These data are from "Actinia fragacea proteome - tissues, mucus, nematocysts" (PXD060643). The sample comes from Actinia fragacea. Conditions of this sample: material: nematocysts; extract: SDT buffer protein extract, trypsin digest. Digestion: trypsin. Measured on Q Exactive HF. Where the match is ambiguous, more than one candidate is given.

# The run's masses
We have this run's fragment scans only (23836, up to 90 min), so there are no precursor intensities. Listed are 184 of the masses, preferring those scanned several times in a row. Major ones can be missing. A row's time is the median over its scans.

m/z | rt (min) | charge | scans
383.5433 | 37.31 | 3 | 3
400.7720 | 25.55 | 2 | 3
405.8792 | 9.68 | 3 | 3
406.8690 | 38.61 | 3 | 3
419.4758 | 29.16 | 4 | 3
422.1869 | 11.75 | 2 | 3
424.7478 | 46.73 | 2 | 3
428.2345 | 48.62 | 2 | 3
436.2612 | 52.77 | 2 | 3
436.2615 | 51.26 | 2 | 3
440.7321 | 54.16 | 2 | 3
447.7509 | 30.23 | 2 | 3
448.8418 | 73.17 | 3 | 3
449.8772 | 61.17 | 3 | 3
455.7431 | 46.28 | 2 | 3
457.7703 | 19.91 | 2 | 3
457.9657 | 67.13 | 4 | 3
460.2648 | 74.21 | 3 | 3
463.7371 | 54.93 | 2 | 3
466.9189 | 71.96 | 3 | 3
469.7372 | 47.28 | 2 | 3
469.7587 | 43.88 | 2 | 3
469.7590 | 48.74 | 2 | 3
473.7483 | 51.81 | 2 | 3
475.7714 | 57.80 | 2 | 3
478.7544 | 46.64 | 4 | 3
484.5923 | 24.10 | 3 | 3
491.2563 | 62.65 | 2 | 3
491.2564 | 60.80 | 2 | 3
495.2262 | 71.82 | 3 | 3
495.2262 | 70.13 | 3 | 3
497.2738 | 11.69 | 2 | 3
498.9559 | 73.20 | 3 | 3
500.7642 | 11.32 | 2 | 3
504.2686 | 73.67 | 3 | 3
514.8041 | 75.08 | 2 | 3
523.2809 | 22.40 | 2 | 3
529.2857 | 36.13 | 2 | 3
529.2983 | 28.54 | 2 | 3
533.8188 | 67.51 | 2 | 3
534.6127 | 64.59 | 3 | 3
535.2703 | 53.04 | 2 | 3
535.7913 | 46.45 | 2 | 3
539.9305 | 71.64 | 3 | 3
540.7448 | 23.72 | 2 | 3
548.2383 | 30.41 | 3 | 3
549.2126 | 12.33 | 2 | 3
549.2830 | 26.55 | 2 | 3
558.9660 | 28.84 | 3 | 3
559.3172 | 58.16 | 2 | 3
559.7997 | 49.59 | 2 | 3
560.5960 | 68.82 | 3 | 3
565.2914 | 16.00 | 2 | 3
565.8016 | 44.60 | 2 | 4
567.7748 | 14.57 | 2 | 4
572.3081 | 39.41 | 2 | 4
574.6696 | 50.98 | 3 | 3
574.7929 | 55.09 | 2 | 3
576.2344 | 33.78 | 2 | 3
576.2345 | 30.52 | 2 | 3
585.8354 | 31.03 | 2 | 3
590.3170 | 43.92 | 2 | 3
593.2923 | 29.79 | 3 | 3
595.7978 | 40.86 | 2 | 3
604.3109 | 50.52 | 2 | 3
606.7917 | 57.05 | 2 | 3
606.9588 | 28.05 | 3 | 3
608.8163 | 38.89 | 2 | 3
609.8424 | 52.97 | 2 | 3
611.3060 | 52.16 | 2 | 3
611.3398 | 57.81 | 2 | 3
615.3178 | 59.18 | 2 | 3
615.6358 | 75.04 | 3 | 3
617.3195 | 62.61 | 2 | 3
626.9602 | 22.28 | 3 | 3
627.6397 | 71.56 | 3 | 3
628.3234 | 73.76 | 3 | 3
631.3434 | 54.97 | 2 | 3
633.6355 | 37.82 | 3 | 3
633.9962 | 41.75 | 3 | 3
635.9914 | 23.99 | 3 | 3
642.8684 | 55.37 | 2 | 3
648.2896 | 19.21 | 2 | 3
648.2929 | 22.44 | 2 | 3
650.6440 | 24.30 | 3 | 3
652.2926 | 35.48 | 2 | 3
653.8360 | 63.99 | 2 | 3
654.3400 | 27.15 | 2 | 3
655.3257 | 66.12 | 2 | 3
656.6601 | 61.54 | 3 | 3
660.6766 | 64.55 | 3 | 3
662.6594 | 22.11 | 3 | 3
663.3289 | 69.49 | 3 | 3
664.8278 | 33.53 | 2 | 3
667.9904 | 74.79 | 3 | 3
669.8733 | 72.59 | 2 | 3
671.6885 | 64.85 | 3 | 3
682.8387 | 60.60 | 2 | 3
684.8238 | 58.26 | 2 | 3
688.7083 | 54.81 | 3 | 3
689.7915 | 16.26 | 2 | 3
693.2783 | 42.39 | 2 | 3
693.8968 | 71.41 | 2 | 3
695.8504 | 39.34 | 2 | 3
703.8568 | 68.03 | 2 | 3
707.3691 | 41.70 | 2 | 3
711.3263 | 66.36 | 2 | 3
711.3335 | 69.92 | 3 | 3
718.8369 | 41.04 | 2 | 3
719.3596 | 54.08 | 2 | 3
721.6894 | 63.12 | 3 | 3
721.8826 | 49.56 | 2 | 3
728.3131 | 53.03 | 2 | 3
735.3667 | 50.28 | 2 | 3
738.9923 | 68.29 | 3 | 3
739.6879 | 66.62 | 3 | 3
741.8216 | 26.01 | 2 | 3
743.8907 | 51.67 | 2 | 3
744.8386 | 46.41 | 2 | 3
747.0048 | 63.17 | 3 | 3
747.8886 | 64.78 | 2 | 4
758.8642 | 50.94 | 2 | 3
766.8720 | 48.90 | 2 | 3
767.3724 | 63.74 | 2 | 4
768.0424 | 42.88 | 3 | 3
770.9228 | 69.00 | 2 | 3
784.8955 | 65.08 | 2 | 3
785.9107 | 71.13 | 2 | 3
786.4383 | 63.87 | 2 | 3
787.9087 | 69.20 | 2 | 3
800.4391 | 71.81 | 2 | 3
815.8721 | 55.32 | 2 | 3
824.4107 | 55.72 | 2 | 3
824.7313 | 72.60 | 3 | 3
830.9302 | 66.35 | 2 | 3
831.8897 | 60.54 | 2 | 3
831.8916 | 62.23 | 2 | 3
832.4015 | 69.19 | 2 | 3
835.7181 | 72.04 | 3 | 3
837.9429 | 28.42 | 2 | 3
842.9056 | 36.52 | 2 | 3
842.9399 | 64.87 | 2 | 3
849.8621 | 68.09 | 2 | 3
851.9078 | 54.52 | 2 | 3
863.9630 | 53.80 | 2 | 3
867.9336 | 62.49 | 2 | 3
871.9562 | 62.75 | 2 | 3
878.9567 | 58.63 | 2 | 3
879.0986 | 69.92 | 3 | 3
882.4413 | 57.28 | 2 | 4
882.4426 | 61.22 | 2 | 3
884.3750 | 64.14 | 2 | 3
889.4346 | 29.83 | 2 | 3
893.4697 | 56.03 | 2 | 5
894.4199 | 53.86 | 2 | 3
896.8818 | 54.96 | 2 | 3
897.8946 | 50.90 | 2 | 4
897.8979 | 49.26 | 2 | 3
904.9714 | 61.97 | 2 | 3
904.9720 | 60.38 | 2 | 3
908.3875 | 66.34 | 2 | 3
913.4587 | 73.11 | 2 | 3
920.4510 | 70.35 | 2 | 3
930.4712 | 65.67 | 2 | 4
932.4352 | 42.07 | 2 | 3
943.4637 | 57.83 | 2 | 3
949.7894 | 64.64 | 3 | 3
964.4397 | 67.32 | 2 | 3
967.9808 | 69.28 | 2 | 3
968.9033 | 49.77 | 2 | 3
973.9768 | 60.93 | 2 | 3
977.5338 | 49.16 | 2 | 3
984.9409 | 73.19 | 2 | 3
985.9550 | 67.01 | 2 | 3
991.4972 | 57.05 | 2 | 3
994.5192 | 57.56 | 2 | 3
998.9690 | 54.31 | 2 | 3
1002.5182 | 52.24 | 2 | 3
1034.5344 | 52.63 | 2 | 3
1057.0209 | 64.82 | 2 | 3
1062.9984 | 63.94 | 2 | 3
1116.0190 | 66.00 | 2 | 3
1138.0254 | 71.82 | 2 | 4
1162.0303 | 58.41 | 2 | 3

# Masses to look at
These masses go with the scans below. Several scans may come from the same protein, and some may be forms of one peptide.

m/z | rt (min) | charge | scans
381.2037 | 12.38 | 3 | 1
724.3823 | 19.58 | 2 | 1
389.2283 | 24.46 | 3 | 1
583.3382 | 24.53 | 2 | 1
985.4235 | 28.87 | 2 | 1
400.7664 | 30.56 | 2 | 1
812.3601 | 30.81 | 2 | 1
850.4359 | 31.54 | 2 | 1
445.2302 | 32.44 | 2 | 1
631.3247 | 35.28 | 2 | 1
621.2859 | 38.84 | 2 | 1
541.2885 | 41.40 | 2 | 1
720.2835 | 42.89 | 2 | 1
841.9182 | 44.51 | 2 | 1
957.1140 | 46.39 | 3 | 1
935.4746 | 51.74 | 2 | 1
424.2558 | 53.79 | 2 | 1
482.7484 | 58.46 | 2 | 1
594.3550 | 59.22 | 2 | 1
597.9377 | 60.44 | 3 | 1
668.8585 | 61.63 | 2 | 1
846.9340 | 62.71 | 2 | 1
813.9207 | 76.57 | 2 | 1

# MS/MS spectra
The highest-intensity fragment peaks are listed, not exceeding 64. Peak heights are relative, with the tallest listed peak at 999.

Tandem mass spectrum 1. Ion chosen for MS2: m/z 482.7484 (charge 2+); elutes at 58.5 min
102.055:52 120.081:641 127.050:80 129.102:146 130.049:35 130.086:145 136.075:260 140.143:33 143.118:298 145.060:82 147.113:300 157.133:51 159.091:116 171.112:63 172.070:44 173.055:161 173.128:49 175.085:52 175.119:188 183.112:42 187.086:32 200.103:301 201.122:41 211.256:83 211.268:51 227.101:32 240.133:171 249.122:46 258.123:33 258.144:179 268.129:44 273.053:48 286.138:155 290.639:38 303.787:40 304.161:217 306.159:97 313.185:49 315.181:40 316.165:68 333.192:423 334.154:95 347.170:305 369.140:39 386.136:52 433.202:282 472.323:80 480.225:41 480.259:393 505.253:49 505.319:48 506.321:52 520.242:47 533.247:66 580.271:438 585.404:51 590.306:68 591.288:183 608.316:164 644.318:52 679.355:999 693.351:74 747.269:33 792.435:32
Explained peaks:
y1+	147.113
y2+	333.192
y3+	480.259
y4+	608.316
y5+	679.355
y6+	792.435
b2+	173.055
b3+	286.138
y1-H2O+	129.102
y1-NH3+	130.086
y2-H2O+	315.181
y2-NH3+	316.165
y4-H2O+	590.306
y4-NH3+	591.288
b3-H2O+	268.129
a2+	145.060
a3+	258.144
int(GI-CO)	143.118
int(GI)	171.112
int(AQ)	200.103
int(FW-CO)	306.159
int(IAQ)	313.185
int(FW)	334.154
int(AQF)	347.170
int(AQFW)	533.247
imm F	120.081
imm W	159.091
ID: DGIAQFWK
Est. probability: 0.99

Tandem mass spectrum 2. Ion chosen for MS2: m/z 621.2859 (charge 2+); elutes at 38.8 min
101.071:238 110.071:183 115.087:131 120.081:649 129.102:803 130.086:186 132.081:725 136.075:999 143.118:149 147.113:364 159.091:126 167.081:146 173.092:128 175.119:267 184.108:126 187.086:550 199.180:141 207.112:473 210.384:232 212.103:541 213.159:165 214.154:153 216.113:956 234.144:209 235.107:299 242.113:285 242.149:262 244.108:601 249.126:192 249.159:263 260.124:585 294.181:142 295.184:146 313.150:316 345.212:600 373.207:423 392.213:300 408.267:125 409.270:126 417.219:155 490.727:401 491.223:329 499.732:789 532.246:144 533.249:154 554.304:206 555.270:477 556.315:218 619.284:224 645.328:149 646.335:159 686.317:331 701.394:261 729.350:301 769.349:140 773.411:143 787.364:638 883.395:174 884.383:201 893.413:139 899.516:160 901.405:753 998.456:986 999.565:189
Explained peaks:
y1+	147.113
y2+	234.144
y4+	392.213
y5+	555.270
y6+	686.317
y7+	787.364
y8+	901.405
y9+	998.456
y9++	499.732
b2+	244.108
y1-H2O+	129.102
y1-NH3+	130.086
y7-H2O+	769.349
y8-H2O+	883.395
y8-NH3+	884.383
y9-H2O++	490.727
y9-NH3++	491.223
a2+	216.113
int(PN-CO)	184.108
int(PN)	212.103
int(PNT)	313.150
imm Y	136.075
imm W	159.091
ID: GWPNTMYGTSK
Est. probability: 0.99

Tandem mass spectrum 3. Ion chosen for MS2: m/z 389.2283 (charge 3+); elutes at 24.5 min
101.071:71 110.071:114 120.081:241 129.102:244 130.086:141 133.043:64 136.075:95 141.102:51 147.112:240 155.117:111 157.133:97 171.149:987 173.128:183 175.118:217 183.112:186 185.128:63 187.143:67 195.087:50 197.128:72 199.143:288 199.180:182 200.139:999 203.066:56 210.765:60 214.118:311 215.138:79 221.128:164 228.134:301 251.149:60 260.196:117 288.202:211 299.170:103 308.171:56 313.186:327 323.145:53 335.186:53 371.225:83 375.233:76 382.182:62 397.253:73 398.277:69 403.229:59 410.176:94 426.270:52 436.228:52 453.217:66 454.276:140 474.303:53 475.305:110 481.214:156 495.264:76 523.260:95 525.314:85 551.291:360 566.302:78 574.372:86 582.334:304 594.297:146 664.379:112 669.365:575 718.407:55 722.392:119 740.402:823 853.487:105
Explained peaks:
y1+	147.112
y2+	260.196
y3+	397.253
y4+	454.276
y5+	525.314
y6+	582.334
y7+	669.365
y7++	335.186
y8+	740.402
y9+	853.487
b2+	199.143
b3+	313.186
b4+	426.270
y1-H2O+	129.102
y1-NH3+	130.086
y8-H2O+	722.392
a2+	171.149
a4+	398.277
int(IA-CO)	157.133
int(IA)	185.128
int(GH)	195.087
int(NI-CO)	200.139
int(VN)	214.118
int(NI)	228.134
int(HL)	251.149
int(NIA)	299.170
int(GHL)	308.171
int(GAGH)	323.145
imm H	110.071
ID: VVNIASGAGHLK
Est. probability: 0.99

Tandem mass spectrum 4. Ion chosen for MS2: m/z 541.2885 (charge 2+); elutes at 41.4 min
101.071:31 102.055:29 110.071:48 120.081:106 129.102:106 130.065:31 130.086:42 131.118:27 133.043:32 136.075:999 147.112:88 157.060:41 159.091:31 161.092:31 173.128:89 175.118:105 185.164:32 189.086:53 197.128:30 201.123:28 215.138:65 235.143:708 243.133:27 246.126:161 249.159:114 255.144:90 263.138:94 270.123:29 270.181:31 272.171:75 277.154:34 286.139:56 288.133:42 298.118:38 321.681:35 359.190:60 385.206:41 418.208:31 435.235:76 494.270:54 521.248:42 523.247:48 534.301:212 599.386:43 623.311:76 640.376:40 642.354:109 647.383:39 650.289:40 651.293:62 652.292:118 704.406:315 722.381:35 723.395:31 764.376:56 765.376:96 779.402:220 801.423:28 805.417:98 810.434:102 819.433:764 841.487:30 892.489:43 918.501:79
Explained peaks:
y1+	175.118
y2+	272.171
y3+	435.235
y4+	534.301
y5+	647.383
y6+	704.406
y7+	819.433
y8+	918.501
b2+	263.138
y2-NH3+	255.144
y3-NH3+	418.208
y7-H2O+	801.423
a2+	235.143
int(GIV)	270.181
int(DGI)	286.139
int(VDGI)	385.206
imm Y	136.075
ID: YVDGIVYPR
Est. probability: 0.99

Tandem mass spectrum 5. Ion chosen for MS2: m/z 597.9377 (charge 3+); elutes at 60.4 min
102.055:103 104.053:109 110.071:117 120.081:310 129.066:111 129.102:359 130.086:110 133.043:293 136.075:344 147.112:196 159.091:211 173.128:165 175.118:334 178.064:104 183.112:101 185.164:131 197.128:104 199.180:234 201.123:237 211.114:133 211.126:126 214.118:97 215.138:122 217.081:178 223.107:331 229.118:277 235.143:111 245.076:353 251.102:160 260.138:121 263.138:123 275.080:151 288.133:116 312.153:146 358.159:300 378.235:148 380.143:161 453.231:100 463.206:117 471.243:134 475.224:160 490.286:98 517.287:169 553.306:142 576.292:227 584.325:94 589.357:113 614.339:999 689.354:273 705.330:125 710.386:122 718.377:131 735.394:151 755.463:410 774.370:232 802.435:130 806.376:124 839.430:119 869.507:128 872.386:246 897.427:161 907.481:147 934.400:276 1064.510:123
Explained peaks:
y1+	175.118
y4+	517.287
y5+	614.339
y6+	774.370
y7+	934.400
b2+	245.076
b3+	358.159
b4+	471.243
b5+	584.325
b4-H2O+	453.231
a1+	102.055
a2+	217.081
imm C(cam)	133.043
imm W	159.091
ID: EDILINC[Carbamidomethyl]C[Carbamidomethyl]C[Carbamidomethyl]PGWVR
Est. probability: 0.99

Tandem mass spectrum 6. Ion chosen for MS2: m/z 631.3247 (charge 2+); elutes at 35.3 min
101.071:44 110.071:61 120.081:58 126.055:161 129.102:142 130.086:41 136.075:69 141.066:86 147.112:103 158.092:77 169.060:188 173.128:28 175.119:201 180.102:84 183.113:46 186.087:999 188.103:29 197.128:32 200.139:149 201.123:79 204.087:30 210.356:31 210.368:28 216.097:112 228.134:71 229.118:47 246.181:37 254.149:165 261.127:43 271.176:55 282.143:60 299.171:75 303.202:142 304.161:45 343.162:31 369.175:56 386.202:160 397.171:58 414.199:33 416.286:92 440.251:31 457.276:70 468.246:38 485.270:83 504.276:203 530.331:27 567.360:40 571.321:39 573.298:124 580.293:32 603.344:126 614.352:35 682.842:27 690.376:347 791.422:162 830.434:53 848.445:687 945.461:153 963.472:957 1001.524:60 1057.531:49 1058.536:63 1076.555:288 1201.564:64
Explained peaks:
y1+	175.119
y2+	304.161
y4+	504.276
y5+	603.344
y6+	690.376
y7+	791.422
y8+	848.445
y9+	963.472
y10+	1076.555
b2+	186.087
b3+	299.171
b4+	414.199
y8-H2O+	830.434
y9-H2O+	945.461
y10-H2O+	1058.536
b2-NH3+	169.060
b3-NH3+	282.143
b4-NH3+	397.171
a2+	158.092
a3+	271.176
a4+	386.202
int(SL-CO)	173.128
int(SL-H2O)	183.113
int(NI-CO)	200.139
int(SL)	201.123
int(NI)	228.134
int(ID)	229.118
int(NID)	343.162
ID: ANIDGTSVSLER
Est. probability: 0.99

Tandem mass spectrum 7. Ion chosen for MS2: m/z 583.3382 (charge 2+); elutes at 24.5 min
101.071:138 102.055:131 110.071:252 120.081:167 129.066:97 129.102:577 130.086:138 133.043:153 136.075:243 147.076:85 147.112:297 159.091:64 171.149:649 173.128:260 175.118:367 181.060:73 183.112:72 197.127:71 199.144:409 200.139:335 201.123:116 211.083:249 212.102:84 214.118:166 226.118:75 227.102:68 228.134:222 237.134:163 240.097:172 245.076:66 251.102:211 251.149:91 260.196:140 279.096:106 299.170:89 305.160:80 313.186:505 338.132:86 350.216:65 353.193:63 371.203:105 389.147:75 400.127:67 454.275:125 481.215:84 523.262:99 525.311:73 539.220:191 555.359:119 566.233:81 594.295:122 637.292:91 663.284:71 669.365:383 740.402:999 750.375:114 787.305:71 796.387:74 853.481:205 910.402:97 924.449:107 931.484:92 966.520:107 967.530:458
Same neutral mass as scan 3, at another charge and at about the same time. The peaks in common include that scan's b3+, y1+, y2+, y4+, y5+, y7+, y8+ and y9+.
Explained peaks:
y1+	147.112
y2+	260.196
y4+	454.275
y5+	525.311
y7+	669.365
y8+	740.402
y9+	853.481
y10+	967.530
b2+	199.144
b3+	313.186
y1-H2O+	129.102
y1-NH3+	130.086
a2+	171.149
int(GA-CO)	101.071
int(GA)	129.066
int(NI-CO)	200.139
int(VN)	214.118
int(NI)	228.134
int(HL)	251.149
int(NIA)	299.170
imm H	110.071
ID: VVNIASGAGHLK
Est. probability: 0.99

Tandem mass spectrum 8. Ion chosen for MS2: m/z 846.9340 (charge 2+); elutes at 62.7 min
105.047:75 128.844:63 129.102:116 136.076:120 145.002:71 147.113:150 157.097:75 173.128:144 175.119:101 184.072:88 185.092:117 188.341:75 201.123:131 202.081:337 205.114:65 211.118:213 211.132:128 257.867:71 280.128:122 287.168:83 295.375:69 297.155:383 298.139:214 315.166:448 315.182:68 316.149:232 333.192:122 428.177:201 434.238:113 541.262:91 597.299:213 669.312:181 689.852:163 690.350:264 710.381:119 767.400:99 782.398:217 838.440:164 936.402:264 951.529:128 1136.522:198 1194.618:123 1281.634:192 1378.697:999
Explained peaks:
y1+	147.113
y2+	333.192
y3+	434.238
y4+	597.299
y5+	710.381
y6+	838.440
y7+	951.529
y9+	1194.618
y10+	1281.634
y11+	1378.697
y11++	689.852
b2+	202.081
b3+	315.166
y1-H2O+	129.102
y2-H2O+	315.182
b2-H2O+	184.072
b3-H2O+	297.155
b3-NH3+	298.139
a3+	287.168
int(PS-CO)	157.097
int(SL-CO)	173.128
int(PS)	185.092
int(SL)	201.123
int(PSNE)	428.177
int(PSNEL)	541.262
imm Y	136.076
y11++ isotope	690.350
ID: NSLPSNELQIYTWK
Est. probability: 0.99

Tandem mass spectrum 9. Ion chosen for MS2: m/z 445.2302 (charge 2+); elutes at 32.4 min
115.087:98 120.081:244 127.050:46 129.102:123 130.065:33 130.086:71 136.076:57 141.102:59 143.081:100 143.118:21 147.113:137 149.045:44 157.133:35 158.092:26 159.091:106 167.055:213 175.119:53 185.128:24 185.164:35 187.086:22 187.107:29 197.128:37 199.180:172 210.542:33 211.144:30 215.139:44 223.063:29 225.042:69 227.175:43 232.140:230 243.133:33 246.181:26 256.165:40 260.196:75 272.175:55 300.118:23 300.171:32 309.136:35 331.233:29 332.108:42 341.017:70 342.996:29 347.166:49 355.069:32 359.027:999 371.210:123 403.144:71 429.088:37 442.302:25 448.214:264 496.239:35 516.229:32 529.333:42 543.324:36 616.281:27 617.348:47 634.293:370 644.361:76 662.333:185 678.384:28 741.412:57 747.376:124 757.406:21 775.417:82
Explained peaks:
y1+	175.119
y2+	232.140
y3+	347.166
y4+	448.214
y5+	634.293
y6+	747.376
b2+	143.081
b3+	256.165
y1-NH3+	158.092
y5-H2O+	616.281
y5-NH3++	309.136
a2+	115.087
int(ALW)	371.210
imm W	159.091
ID: AALWTDGR
Est. probability: 0.99

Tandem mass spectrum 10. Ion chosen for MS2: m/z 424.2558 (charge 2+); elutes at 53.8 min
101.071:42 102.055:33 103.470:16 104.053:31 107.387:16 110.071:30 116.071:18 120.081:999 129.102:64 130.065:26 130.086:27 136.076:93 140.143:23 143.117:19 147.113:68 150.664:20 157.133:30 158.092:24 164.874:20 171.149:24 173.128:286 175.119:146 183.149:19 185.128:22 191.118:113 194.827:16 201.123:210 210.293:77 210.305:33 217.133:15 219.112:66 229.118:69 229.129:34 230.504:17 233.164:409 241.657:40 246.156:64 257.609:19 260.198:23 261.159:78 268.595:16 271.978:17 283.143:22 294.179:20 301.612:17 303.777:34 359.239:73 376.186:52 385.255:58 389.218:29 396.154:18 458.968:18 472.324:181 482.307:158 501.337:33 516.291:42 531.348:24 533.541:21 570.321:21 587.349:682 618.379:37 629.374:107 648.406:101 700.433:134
Explained peaks:
y1+	175.119
y2+	246.156
y3+	359.239
y4+	472.324
y5+	587.349
y5++	294.179
y6+	700.433
b2+	261.159
b3+	376.186
y1-NH3+	158.092
y2-NH3+	229.129
y5-NH3+	570.321
a2+	233.164
int(LA-CO)	157.133
int(LA)	185.128
int(LD-CO)	201.123
int(LD)	229.118
imm F	120.081
ID: FLDILAR
Est. probability: 0.95

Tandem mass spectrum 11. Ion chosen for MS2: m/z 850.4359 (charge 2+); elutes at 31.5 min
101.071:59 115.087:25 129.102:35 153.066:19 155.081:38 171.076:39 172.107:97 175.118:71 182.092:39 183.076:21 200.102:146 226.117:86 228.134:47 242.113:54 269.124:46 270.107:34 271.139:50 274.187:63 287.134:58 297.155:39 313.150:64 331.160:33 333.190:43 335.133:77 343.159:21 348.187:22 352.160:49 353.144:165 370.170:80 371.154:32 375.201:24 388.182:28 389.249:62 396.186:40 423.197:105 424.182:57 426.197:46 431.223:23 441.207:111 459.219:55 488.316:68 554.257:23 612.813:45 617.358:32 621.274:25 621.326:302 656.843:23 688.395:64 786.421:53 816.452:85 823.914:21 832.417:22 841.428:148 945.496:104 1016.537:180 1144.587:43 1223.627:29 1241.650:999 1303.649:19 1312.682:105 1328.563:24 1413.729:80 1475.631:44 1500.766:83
Explained peaks:
y1+	175.118
y3+	389.249
y4+	488.316
y5+	617.358
y6+	688.395
y7+	816.452
y8+	945.496
y9+	1016.537
y10+	1144.587
y11+	1241.650
y11++	621.326
y12+	1312.682
y12++	656.843
y13+	1413.729
y14+	1500.766
b2+	200.102
b3+	287.134
b4+	388.182
b5+	459.219
y11-H2O+	1223.627
y11-NH3++	612.813
b2-H2O+	182.092
b2-NH3+	183.076
b3-H2O+	269.124
b3-NH3+	270.107
b4-H2O+	370.170
b4-NH3+	371.154
b5-H2O+	441.207
a1+	101.071
a2+	172.107
a5+	431.223
prec-H2O++	841.428
int(PQ)	226.117
int(APQ)	297.155
int(ASTA)	331.160
int(PQAE)	426.197
int(PQAEQ)	554.257
ID: QASTAPQAEQAEVTIR
Est. probability: 0.99

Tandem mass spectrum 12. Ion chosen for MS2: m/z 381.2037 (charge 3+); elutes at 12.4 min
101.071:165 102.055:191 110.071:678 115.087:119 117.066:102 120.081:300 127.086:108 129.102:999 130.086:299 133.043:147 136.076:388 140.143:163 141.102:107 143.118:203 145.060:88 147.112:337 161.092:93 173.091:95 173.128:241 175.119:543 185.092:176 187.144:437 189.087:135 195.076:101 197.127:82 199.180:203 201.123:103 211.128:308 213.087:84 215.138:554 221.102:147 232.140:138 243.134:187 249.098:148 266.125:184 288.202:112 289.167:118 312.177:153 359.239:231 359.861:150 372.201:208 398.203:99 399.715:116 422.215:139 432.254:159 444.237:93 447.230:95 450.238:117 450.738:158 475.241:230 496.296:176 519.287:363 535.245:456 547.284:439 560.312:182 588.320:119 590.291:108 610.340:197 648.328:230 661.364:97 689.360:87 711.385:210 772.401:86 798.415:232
Explained peaks:
y1+	175.119
y2+	288.202
y3+	359.239
y4+	496.296
y5+	610.340
y6+	711.385
y7+	798.415
y7++	399.715
y8++	450.238
b2+	243.134
b9-H2O++	475.241
a2+	215.138
imm E	102.055
imm H	110.071
ID: IETSTNHAIR
Est. probability: 0.99

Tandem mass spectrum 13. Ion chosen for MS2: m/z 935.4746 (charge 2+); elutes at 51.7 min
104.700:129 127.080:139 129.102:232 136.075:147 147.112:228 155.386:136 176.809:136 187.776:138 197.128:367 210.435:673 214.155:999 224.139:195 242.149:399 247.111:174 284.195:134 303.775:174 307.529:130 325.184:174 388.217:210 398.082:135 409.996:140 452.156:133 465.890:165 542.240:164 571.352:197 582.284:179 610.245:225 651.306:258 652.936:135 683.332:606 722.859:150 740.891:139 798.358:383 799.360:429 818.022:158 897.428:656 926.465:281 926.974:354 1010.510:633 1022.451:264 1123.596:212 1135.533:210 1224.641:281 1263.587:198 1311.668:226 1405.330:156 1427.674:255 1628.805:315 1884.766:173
Explained peaks:
y1+	147.112
y5+	582.284
y6+	683.332
y7+	798.358
y8+	897.428
y9+	1010.510
y10+	1123.596
y11+	1224.641
y12+	1311.668
y15+	1628.805
b2+	242.149
y1-H2O+	129.102
b2-H2O+	224.139
b3-H2O+	325.184
b5-NH3+	542.240
a2+	214.155
prec-H2O++	926.465
imm Y	136.075
prec-H2O++ isotope	926.974
ID: QITTDSTLLVDTGSQYK
Est. probability: 0.99

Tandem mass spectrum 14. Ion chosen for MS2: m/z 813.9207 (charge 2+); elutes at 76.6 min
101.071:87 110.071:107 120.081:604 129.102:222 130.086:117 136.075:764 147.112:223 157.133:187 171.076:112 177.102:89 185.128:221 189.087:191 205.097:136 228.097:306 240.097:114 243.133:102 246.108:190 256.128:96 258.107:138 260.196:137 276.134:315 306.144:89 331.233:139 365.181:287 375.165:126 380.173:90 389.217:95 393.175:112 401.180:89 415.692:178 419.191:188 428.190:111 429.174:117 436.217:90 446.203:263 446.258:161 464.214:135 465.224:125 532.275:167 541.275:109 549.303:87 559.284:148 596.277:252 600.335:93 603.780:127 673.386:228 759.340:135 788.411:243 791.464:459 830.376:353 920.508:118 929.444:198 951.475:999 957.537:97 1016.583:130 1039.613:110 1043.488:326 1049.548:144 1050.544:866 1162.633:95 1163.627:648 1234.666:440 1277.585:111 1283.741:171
Explained peaks:
y1+	147.112
y2+	260.196
y3+	331.233
y4+	446.258
y6+	673.386
y7+	788.411
y8+	951.475
y9+	1050.544
y10+	1163.627
y11+	1234.666
b2+	189.087
b3+	246.108
b4+	393.175
b5+	464.214
y1-H2O+	129.102
y1-NH3+	130.086
b2-H2O+	171.076
b3-H2O+	228.097
b4-H2O+	375.165
b5-H2O+	446.203
b6-H2O+	559.284
a4+	365.181
a5+	436.217
int(AL-CO)	157.133
int(GF-CO)	177.102
int(AL)	185.128
int(GF)	205.097
int(GFA)	276.134
int(TGF)	306.144
int(GFAL)	389.217
imm F	120.081
imm Y	136.075
ID: STGFALVYDNLDALK
Est. probability: 0.99

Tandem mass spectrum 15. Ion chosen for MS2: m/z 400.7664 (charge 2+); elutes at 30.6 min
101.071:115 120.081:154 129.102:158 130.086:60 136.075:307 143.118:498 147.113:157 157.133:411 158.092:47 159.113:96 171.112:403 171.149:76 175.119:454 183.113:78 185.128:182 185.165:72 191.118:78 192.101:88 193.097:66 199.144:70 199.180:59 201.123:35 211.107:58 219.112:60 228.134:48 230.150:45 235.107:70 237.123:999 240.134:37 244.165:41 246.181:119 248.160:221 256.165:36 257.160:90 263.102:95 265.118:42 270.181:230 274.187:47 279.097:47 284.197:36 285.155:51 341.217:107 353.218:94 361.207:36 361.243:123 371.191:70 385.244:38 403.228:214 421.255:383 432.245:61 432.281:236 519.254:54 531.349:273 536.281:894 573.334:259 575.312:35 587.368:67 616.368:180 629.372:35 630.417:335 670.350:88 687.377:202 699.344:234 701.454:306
Explained peaks:
y1+	147.113
y2+	248.160
y3+	361.243
y4+	432.281
y5+	531.349
y6+	630.417
y7+	701.454
b2+	171.112
b3+	270.181
y1-H2O+	129.102
y1-NH3+	130.086
y2-H2O+	230.150
a2+	143.118
int(VAL)	284.197
int(AVVA)	341.217
int(VALT)	385.244
ID: VAVVALTK
Est. probability: 0.98

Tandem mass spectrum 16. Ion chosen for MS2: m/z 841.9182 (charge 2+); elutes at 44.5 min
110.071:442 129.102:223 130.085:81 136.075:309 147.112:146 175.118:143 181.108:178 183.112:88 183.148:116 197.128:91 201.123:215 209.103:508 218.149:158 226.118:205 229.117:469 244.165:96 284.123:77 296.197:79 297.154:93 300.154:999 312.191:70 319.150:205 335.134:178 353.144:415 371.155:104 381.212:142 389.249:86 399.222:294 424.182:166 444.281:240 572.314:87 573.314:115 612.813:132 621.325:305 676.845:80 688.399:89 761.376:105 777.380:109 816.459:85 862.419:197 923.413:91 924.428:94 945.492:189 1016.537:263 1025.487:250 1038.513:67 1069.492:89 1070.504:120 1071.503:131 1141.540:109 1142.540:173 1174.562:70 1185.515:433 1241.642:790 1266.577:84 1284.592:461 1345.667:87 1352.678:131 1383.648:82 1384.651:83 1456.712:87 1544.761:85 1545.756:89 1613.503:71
Compared with scan 11, this peptide measures about 17.04 Da lighter. Shared peaks include that scan's y1+, y3+, y6+, y7+, y8+, y9+, y11+ and y11++. Moved by the same mass: scan 11's b4+ to 371.155.
Explained peaks:
y1+	175.118
y3+	389.249
y6+	688.399
y7+	816.459
y8+	945.492
y9+	1016.537
y11+	1241.642
y11++	621.325
b4+	371.155
y11-NH3++	612.813
b4-H2O+	353.144
b5-H2O+	424.182
int(APQ)	297.154
int(AEV)	300.154
ID: [Gln->pyro-Glu]-QASTAPQAEQAEVTIR
Est. probability: 0.99

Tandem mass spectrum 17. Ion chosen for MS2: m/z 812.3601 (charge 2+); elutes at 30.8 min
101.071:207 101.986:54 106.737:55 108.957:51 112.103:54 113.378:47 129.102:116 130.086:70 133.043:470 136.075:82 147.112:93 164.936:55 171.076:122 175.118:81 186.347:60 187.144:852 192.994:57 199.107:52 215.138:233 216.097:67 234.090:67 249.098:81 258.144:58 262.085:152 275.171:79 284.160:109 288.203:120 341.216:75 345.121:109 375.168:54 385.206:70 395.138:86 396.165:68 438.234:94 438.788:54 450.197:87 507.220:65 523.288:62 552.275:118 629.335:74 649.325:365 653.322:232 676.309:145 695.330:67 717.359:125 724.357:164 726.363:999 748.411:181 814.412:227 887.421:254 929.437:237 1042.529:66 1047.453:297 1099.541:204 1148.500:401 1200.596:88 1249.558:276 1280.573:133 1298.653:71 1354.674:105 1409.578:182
Explained peaks:
y1+	147.112
y2+	275.171
y3+	438.234
y4+	552.275
y5+	653.322
y6+	724.357
y7+	887.421
y8+	1047.453
y9+	1148.500
y10+	1249.558
y11+	1409.578
b2+	215.138
b3+	375.168
y1-H2O+	129.102
y1-NH3+	130.086
y2-NH3+	258.144
a2+	187.144
int(C[Carbamidomethyl]YA)	395.138
int(YATN)	450.197
int(TNYQ)	507.220
imm Q	101.071
imm C(cam)	133.043
imm Y	136.075
ID: TLC[Carbamidomethyl]TTC[Carbamidomethyl]YATNYQK
Est. probability: 0.99

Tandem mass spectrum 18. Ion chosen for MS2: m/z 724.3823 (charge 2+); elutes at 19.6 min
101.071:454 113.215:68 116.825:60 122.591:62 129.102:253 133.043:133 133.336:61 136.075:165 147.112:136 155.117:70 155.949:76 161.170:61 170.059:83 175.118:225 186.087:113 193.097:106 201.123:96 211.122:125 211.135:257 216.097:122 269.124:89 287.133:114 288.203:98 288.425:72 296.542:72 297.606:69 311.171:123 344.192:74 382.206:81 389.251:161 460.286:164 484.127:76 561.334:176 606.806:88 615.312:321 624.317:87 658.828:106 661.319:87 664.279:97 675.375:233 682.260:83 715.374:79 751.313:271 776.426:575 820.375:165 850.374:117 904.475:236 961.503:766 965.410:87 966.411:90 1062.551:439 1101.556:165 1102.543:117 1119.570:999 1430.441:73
Explained peaks:
y1+	175.118
y2+	288.203
y3+	389.251
y4+	460.286
y5+	561.334
y6+	675.375
y7+	776.426
y8+	904.475
y9+	961.503
y10+	1062.551
y11+	1119.570
y12++	624.317
b2+	201.123
y11-H2O+	1101.556
y11-NH3+	1102.543
y12-H2O++	615.312
y13-H2O++	658.828
b3-H2O+	311.171
prec-H2O++	715.374
int(QG)	186.087
int(SQ)	216.097
int(QGT-H2O)	269.124
int(QGT)	287.133
imm Q	101.071
ID: LSQGTGQTNTATLR
Est. probability: 0.99

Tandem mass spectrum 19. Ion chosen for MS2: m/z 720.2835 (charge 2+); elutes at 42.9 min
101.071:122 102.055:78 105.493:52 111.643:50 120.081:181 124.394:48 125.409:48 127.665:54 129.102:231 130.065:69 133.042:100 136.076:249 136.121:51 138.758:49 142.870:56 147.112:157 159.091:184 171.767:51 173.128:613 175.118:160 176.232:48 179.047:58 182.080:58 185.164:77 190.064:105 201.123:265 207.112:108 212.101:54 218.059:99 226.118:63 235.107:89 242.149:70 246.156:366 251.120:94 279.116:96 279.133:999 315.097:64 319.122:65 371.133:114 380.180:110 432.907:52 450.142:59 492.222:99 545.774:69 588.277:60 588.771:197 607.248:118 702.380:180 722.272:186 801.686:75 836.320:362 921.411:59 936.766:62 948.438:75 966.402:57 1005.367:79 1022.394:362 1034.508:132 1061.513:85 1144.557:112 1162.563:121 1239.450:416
Explained peaks:
y1+	175.118
y2+	246.156
y4+	492.222
y5+	607.248
y6+	722.272
y7+	836.320
y8+	1022.394
y10+	1239.450
b2+	201.123
y8-NH3+	1005.367
a2+	173.128
imm C(cam)	133.042
imm W	159.091
ID: SIGC[Carbamidomethyl]WNDDMN[Deamidated]AR
Est. probability: 0.99

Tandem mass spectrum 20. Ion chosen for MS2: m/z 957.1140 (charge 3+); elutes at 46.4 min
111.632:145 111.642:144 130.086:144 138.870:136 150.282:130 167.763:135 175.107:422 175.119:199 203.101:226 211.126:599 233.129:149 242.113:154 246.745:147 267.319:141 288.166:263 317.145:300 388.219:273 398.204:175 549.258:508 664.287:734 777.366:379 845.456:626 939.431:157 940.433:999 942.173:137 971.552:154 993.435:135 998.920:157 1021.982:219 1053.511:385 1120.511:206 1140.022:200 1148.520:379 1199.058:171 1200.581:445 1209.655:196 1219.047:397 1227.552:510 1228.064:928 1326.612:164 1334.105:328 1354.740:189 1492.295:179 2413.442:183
Explained peaks: none made
ID: no reliable match

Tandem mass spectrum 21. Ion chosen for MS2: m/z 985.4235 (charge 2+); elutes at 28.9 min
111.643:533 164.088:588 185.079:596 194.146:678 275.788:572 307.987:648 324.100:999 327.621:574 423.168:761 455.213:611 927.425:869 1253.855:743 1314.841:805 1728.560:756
Explained peaks: none made
ID: unknown

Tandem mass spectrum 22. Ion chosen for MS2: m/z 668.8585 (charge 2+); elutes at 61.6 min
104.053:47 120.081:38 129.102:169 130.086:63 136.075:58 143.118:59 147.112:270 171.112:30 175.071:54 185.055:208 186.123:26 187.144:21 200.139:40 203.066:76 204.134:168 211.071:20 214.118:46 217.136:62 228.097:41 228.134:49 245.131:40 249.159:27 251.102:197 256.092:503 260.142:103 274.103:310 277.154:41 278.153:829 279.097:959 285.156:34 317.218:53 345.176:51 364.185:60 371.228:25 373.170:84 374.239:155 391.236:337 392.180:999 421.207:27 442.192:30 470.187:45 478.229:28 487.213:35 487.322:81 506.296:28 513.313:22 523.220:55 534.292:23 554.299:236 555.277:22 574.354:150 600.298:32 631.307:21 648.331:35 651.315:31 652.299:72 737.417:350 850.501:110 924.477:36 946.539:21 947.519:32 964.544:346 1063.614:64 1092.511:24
Explained peaks: none made
ID: unidentified

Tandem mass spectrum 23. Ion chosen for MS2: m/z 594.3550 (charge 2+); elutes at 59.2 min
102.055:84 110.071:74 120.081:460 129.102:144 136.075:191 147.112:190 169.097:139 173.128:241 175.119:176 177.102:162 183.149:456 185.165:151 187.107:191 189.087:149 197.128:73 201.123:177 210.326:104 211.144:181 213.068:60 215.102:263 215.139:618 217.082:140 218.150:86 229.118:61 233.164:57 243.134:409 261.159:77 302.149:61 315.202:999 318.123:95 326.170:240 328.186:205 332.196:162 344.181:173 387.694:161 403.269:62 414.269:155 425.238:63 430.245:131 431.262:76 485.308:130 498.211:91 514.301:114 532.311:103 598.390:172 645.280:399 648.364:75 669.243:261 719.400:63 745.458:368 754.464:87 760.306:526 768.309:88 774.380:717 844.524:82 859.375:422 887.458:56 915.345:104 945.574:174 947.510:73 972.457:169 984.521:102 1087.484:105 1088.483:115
Explained peaks:
y1+	147.112
y2+	218.150
y3+	315.202
y4+	414.269
y5+	485.308
y6+	598.390
y7+	745.458
y8+	844.524
y9+	945.574
b2+	243.134
b3+	344.181
y1-H2O+	129.102
y2-NH3+	201.123
b3-H2O+	326.170
b4-H2O+	425.238
a2+	215.139
int(FLA)	332.196
int(VFLA)	431.262
imm E	102.055
imm F	120.081
ID: LETVFLAVPAK
Est. probability: 0.99
Probable second peptide in the scan: VDIVDFYC[Carbamidomethyl]R (2+), giving y1+ 175.119, b2+ 215.102, b3+ 328.186, y3+ 498.211, y4+ 645.280, y5+ 760.306, y6+ 859.375, y7+ 972.457, y8+ 1087.484

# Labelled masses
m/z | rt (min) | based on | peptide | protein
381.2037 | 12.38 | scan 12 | IETSTNHAIR | Collagen alpha-1(XII) chain-like isoform X1 (A0A6P8HM18)
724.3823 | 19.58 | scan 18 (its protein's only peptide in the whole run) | LSQGTGQTNTATLR | Conserved oligomeric Golgi complex subunit 5 (A0A6P8II33) (rests on one peptide)
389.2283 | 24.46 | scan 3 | VVNIASGAGHLK | carbonyl reductase (NADPH) (A0A6P8I3G2)
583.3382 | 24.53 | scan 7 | VVNIASGAGHLK | carbonyl reductase (NADPH) (A0A6P8I3G2)
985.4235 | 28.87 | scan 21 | no label | -
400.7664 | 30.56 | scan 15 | VAVVALTK | carbonyl reductase (NADPH) (A0A6P8I3G2)
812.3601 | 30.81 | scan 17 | TLC[Carbamidomethyl]TTC[Carbamidomethyl]YATNYQK | Testin-like isoform X1 (A0A6P8HTW3)
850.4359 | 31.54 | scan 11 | QASTAPQAEQAEVTIR | carbonyl reductase (NADPH) (A0A6P8I3G2)
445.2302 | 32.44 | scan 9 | AALWTDGR | Xaa-Pro aminopeptidase 1-like (A0A6P8J514)
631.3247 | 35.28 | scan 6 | ANIDGTSVSLER | Complement component 1 Q subcomponent-binding protein, mitochondrial-like (A0A6P8H4V5)
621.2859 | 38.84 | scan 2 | GWPNTMYGTSK | carbonyl reductase (NADPH) (A0A6P8I3G2)
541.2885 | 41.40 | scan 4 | YVDGIVYPR | Collagen alpha-1(XII) chain-like isoform X1 (A0A6P8HM18)
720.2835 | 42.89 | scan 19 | SIGC[Carbamidomethyl]WNDDMN[Deamidated]AR | Collagen alpha-1(XII) chain-like isoform X1 (A0A6P8HM18)
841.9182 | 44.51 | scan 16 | [Gln->pyro-Glu]-QASTAPQAEQAEVTIR | carbonyl reductase (NADPH) (A0A6P8I3G2)
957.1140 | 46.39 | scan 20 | no label | -
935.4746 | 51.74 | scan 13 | QITTDSTLLVDTGSQYK | Xaa-Pro aminopeptidase 1-like (A0A6P8J514)
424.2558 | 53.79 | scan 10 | FLDILAR | Xaa-Pro aminopeptidase 1-like (A0A6P8J514)
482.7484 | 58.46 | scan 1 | DGIAQFWK | Testin-like isoform X1 (A0A6P8HTW3)
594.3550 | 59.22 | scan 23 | LETVFLAVPAK | Xaa-Pro aminopeptidase 1-like (A0A6P8J514)
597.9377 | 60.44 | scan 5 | EDILINC[Carbamidomethyl]C[Carbamidomethyl]C[Carbamidomethyl]PGWVR | carbonyl reductase (NADPH) (A0A6P8I3G2)
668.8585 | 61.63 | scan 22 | no label | -
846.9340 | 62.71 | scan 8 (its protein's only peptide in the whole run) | NSLPSNELQIYTWK | 18 kDa Sin3-associated polypeptide (A0A6P8J3V7) (rests on one peptide)
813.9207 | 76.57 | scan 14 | STGFALVYDNLDALK | 40S ribosomal protein S24 (A0A6P8IMU6)

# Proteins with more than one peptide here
- Scans 1 and 17: 2 peptides of Testin-like isoform X1 (LOC116295238, A0A6P8HTW3, Actinia tenebrosa). These scans cover residues 223-230 and 425-437 of its 612 residues.
- Scans 2, 3, 5, 7, 11, 15 and 16: 5 peptides of carbonyl reductase (NADPH) (LOC116298141, A0A6P8I3G2, Actinia tenebrosa). These scans cover residues 95-110, 133-144, 185-203 and 215-228 of its 272 residues.
- Scans 4, 12 and 19: 3 peptides of Collagen alpha-1(XII) chain-like isoform X1 (LOC116294037, A0A6P8HM18, Actinia tenebrosa). These scans cover residues 175-186, 519-527 and 1255-1264 of its 1353 residues.
- Scans 9, 10, 13 and 23: 4 peptides of Xaa-Pro aminopeptidase 1-like (LOC116306636, A0A6P8J514, Actinia tenebrosa). These scans cover residues 137-144, 465-481, 527-533 and 598-608 of its 709 residues.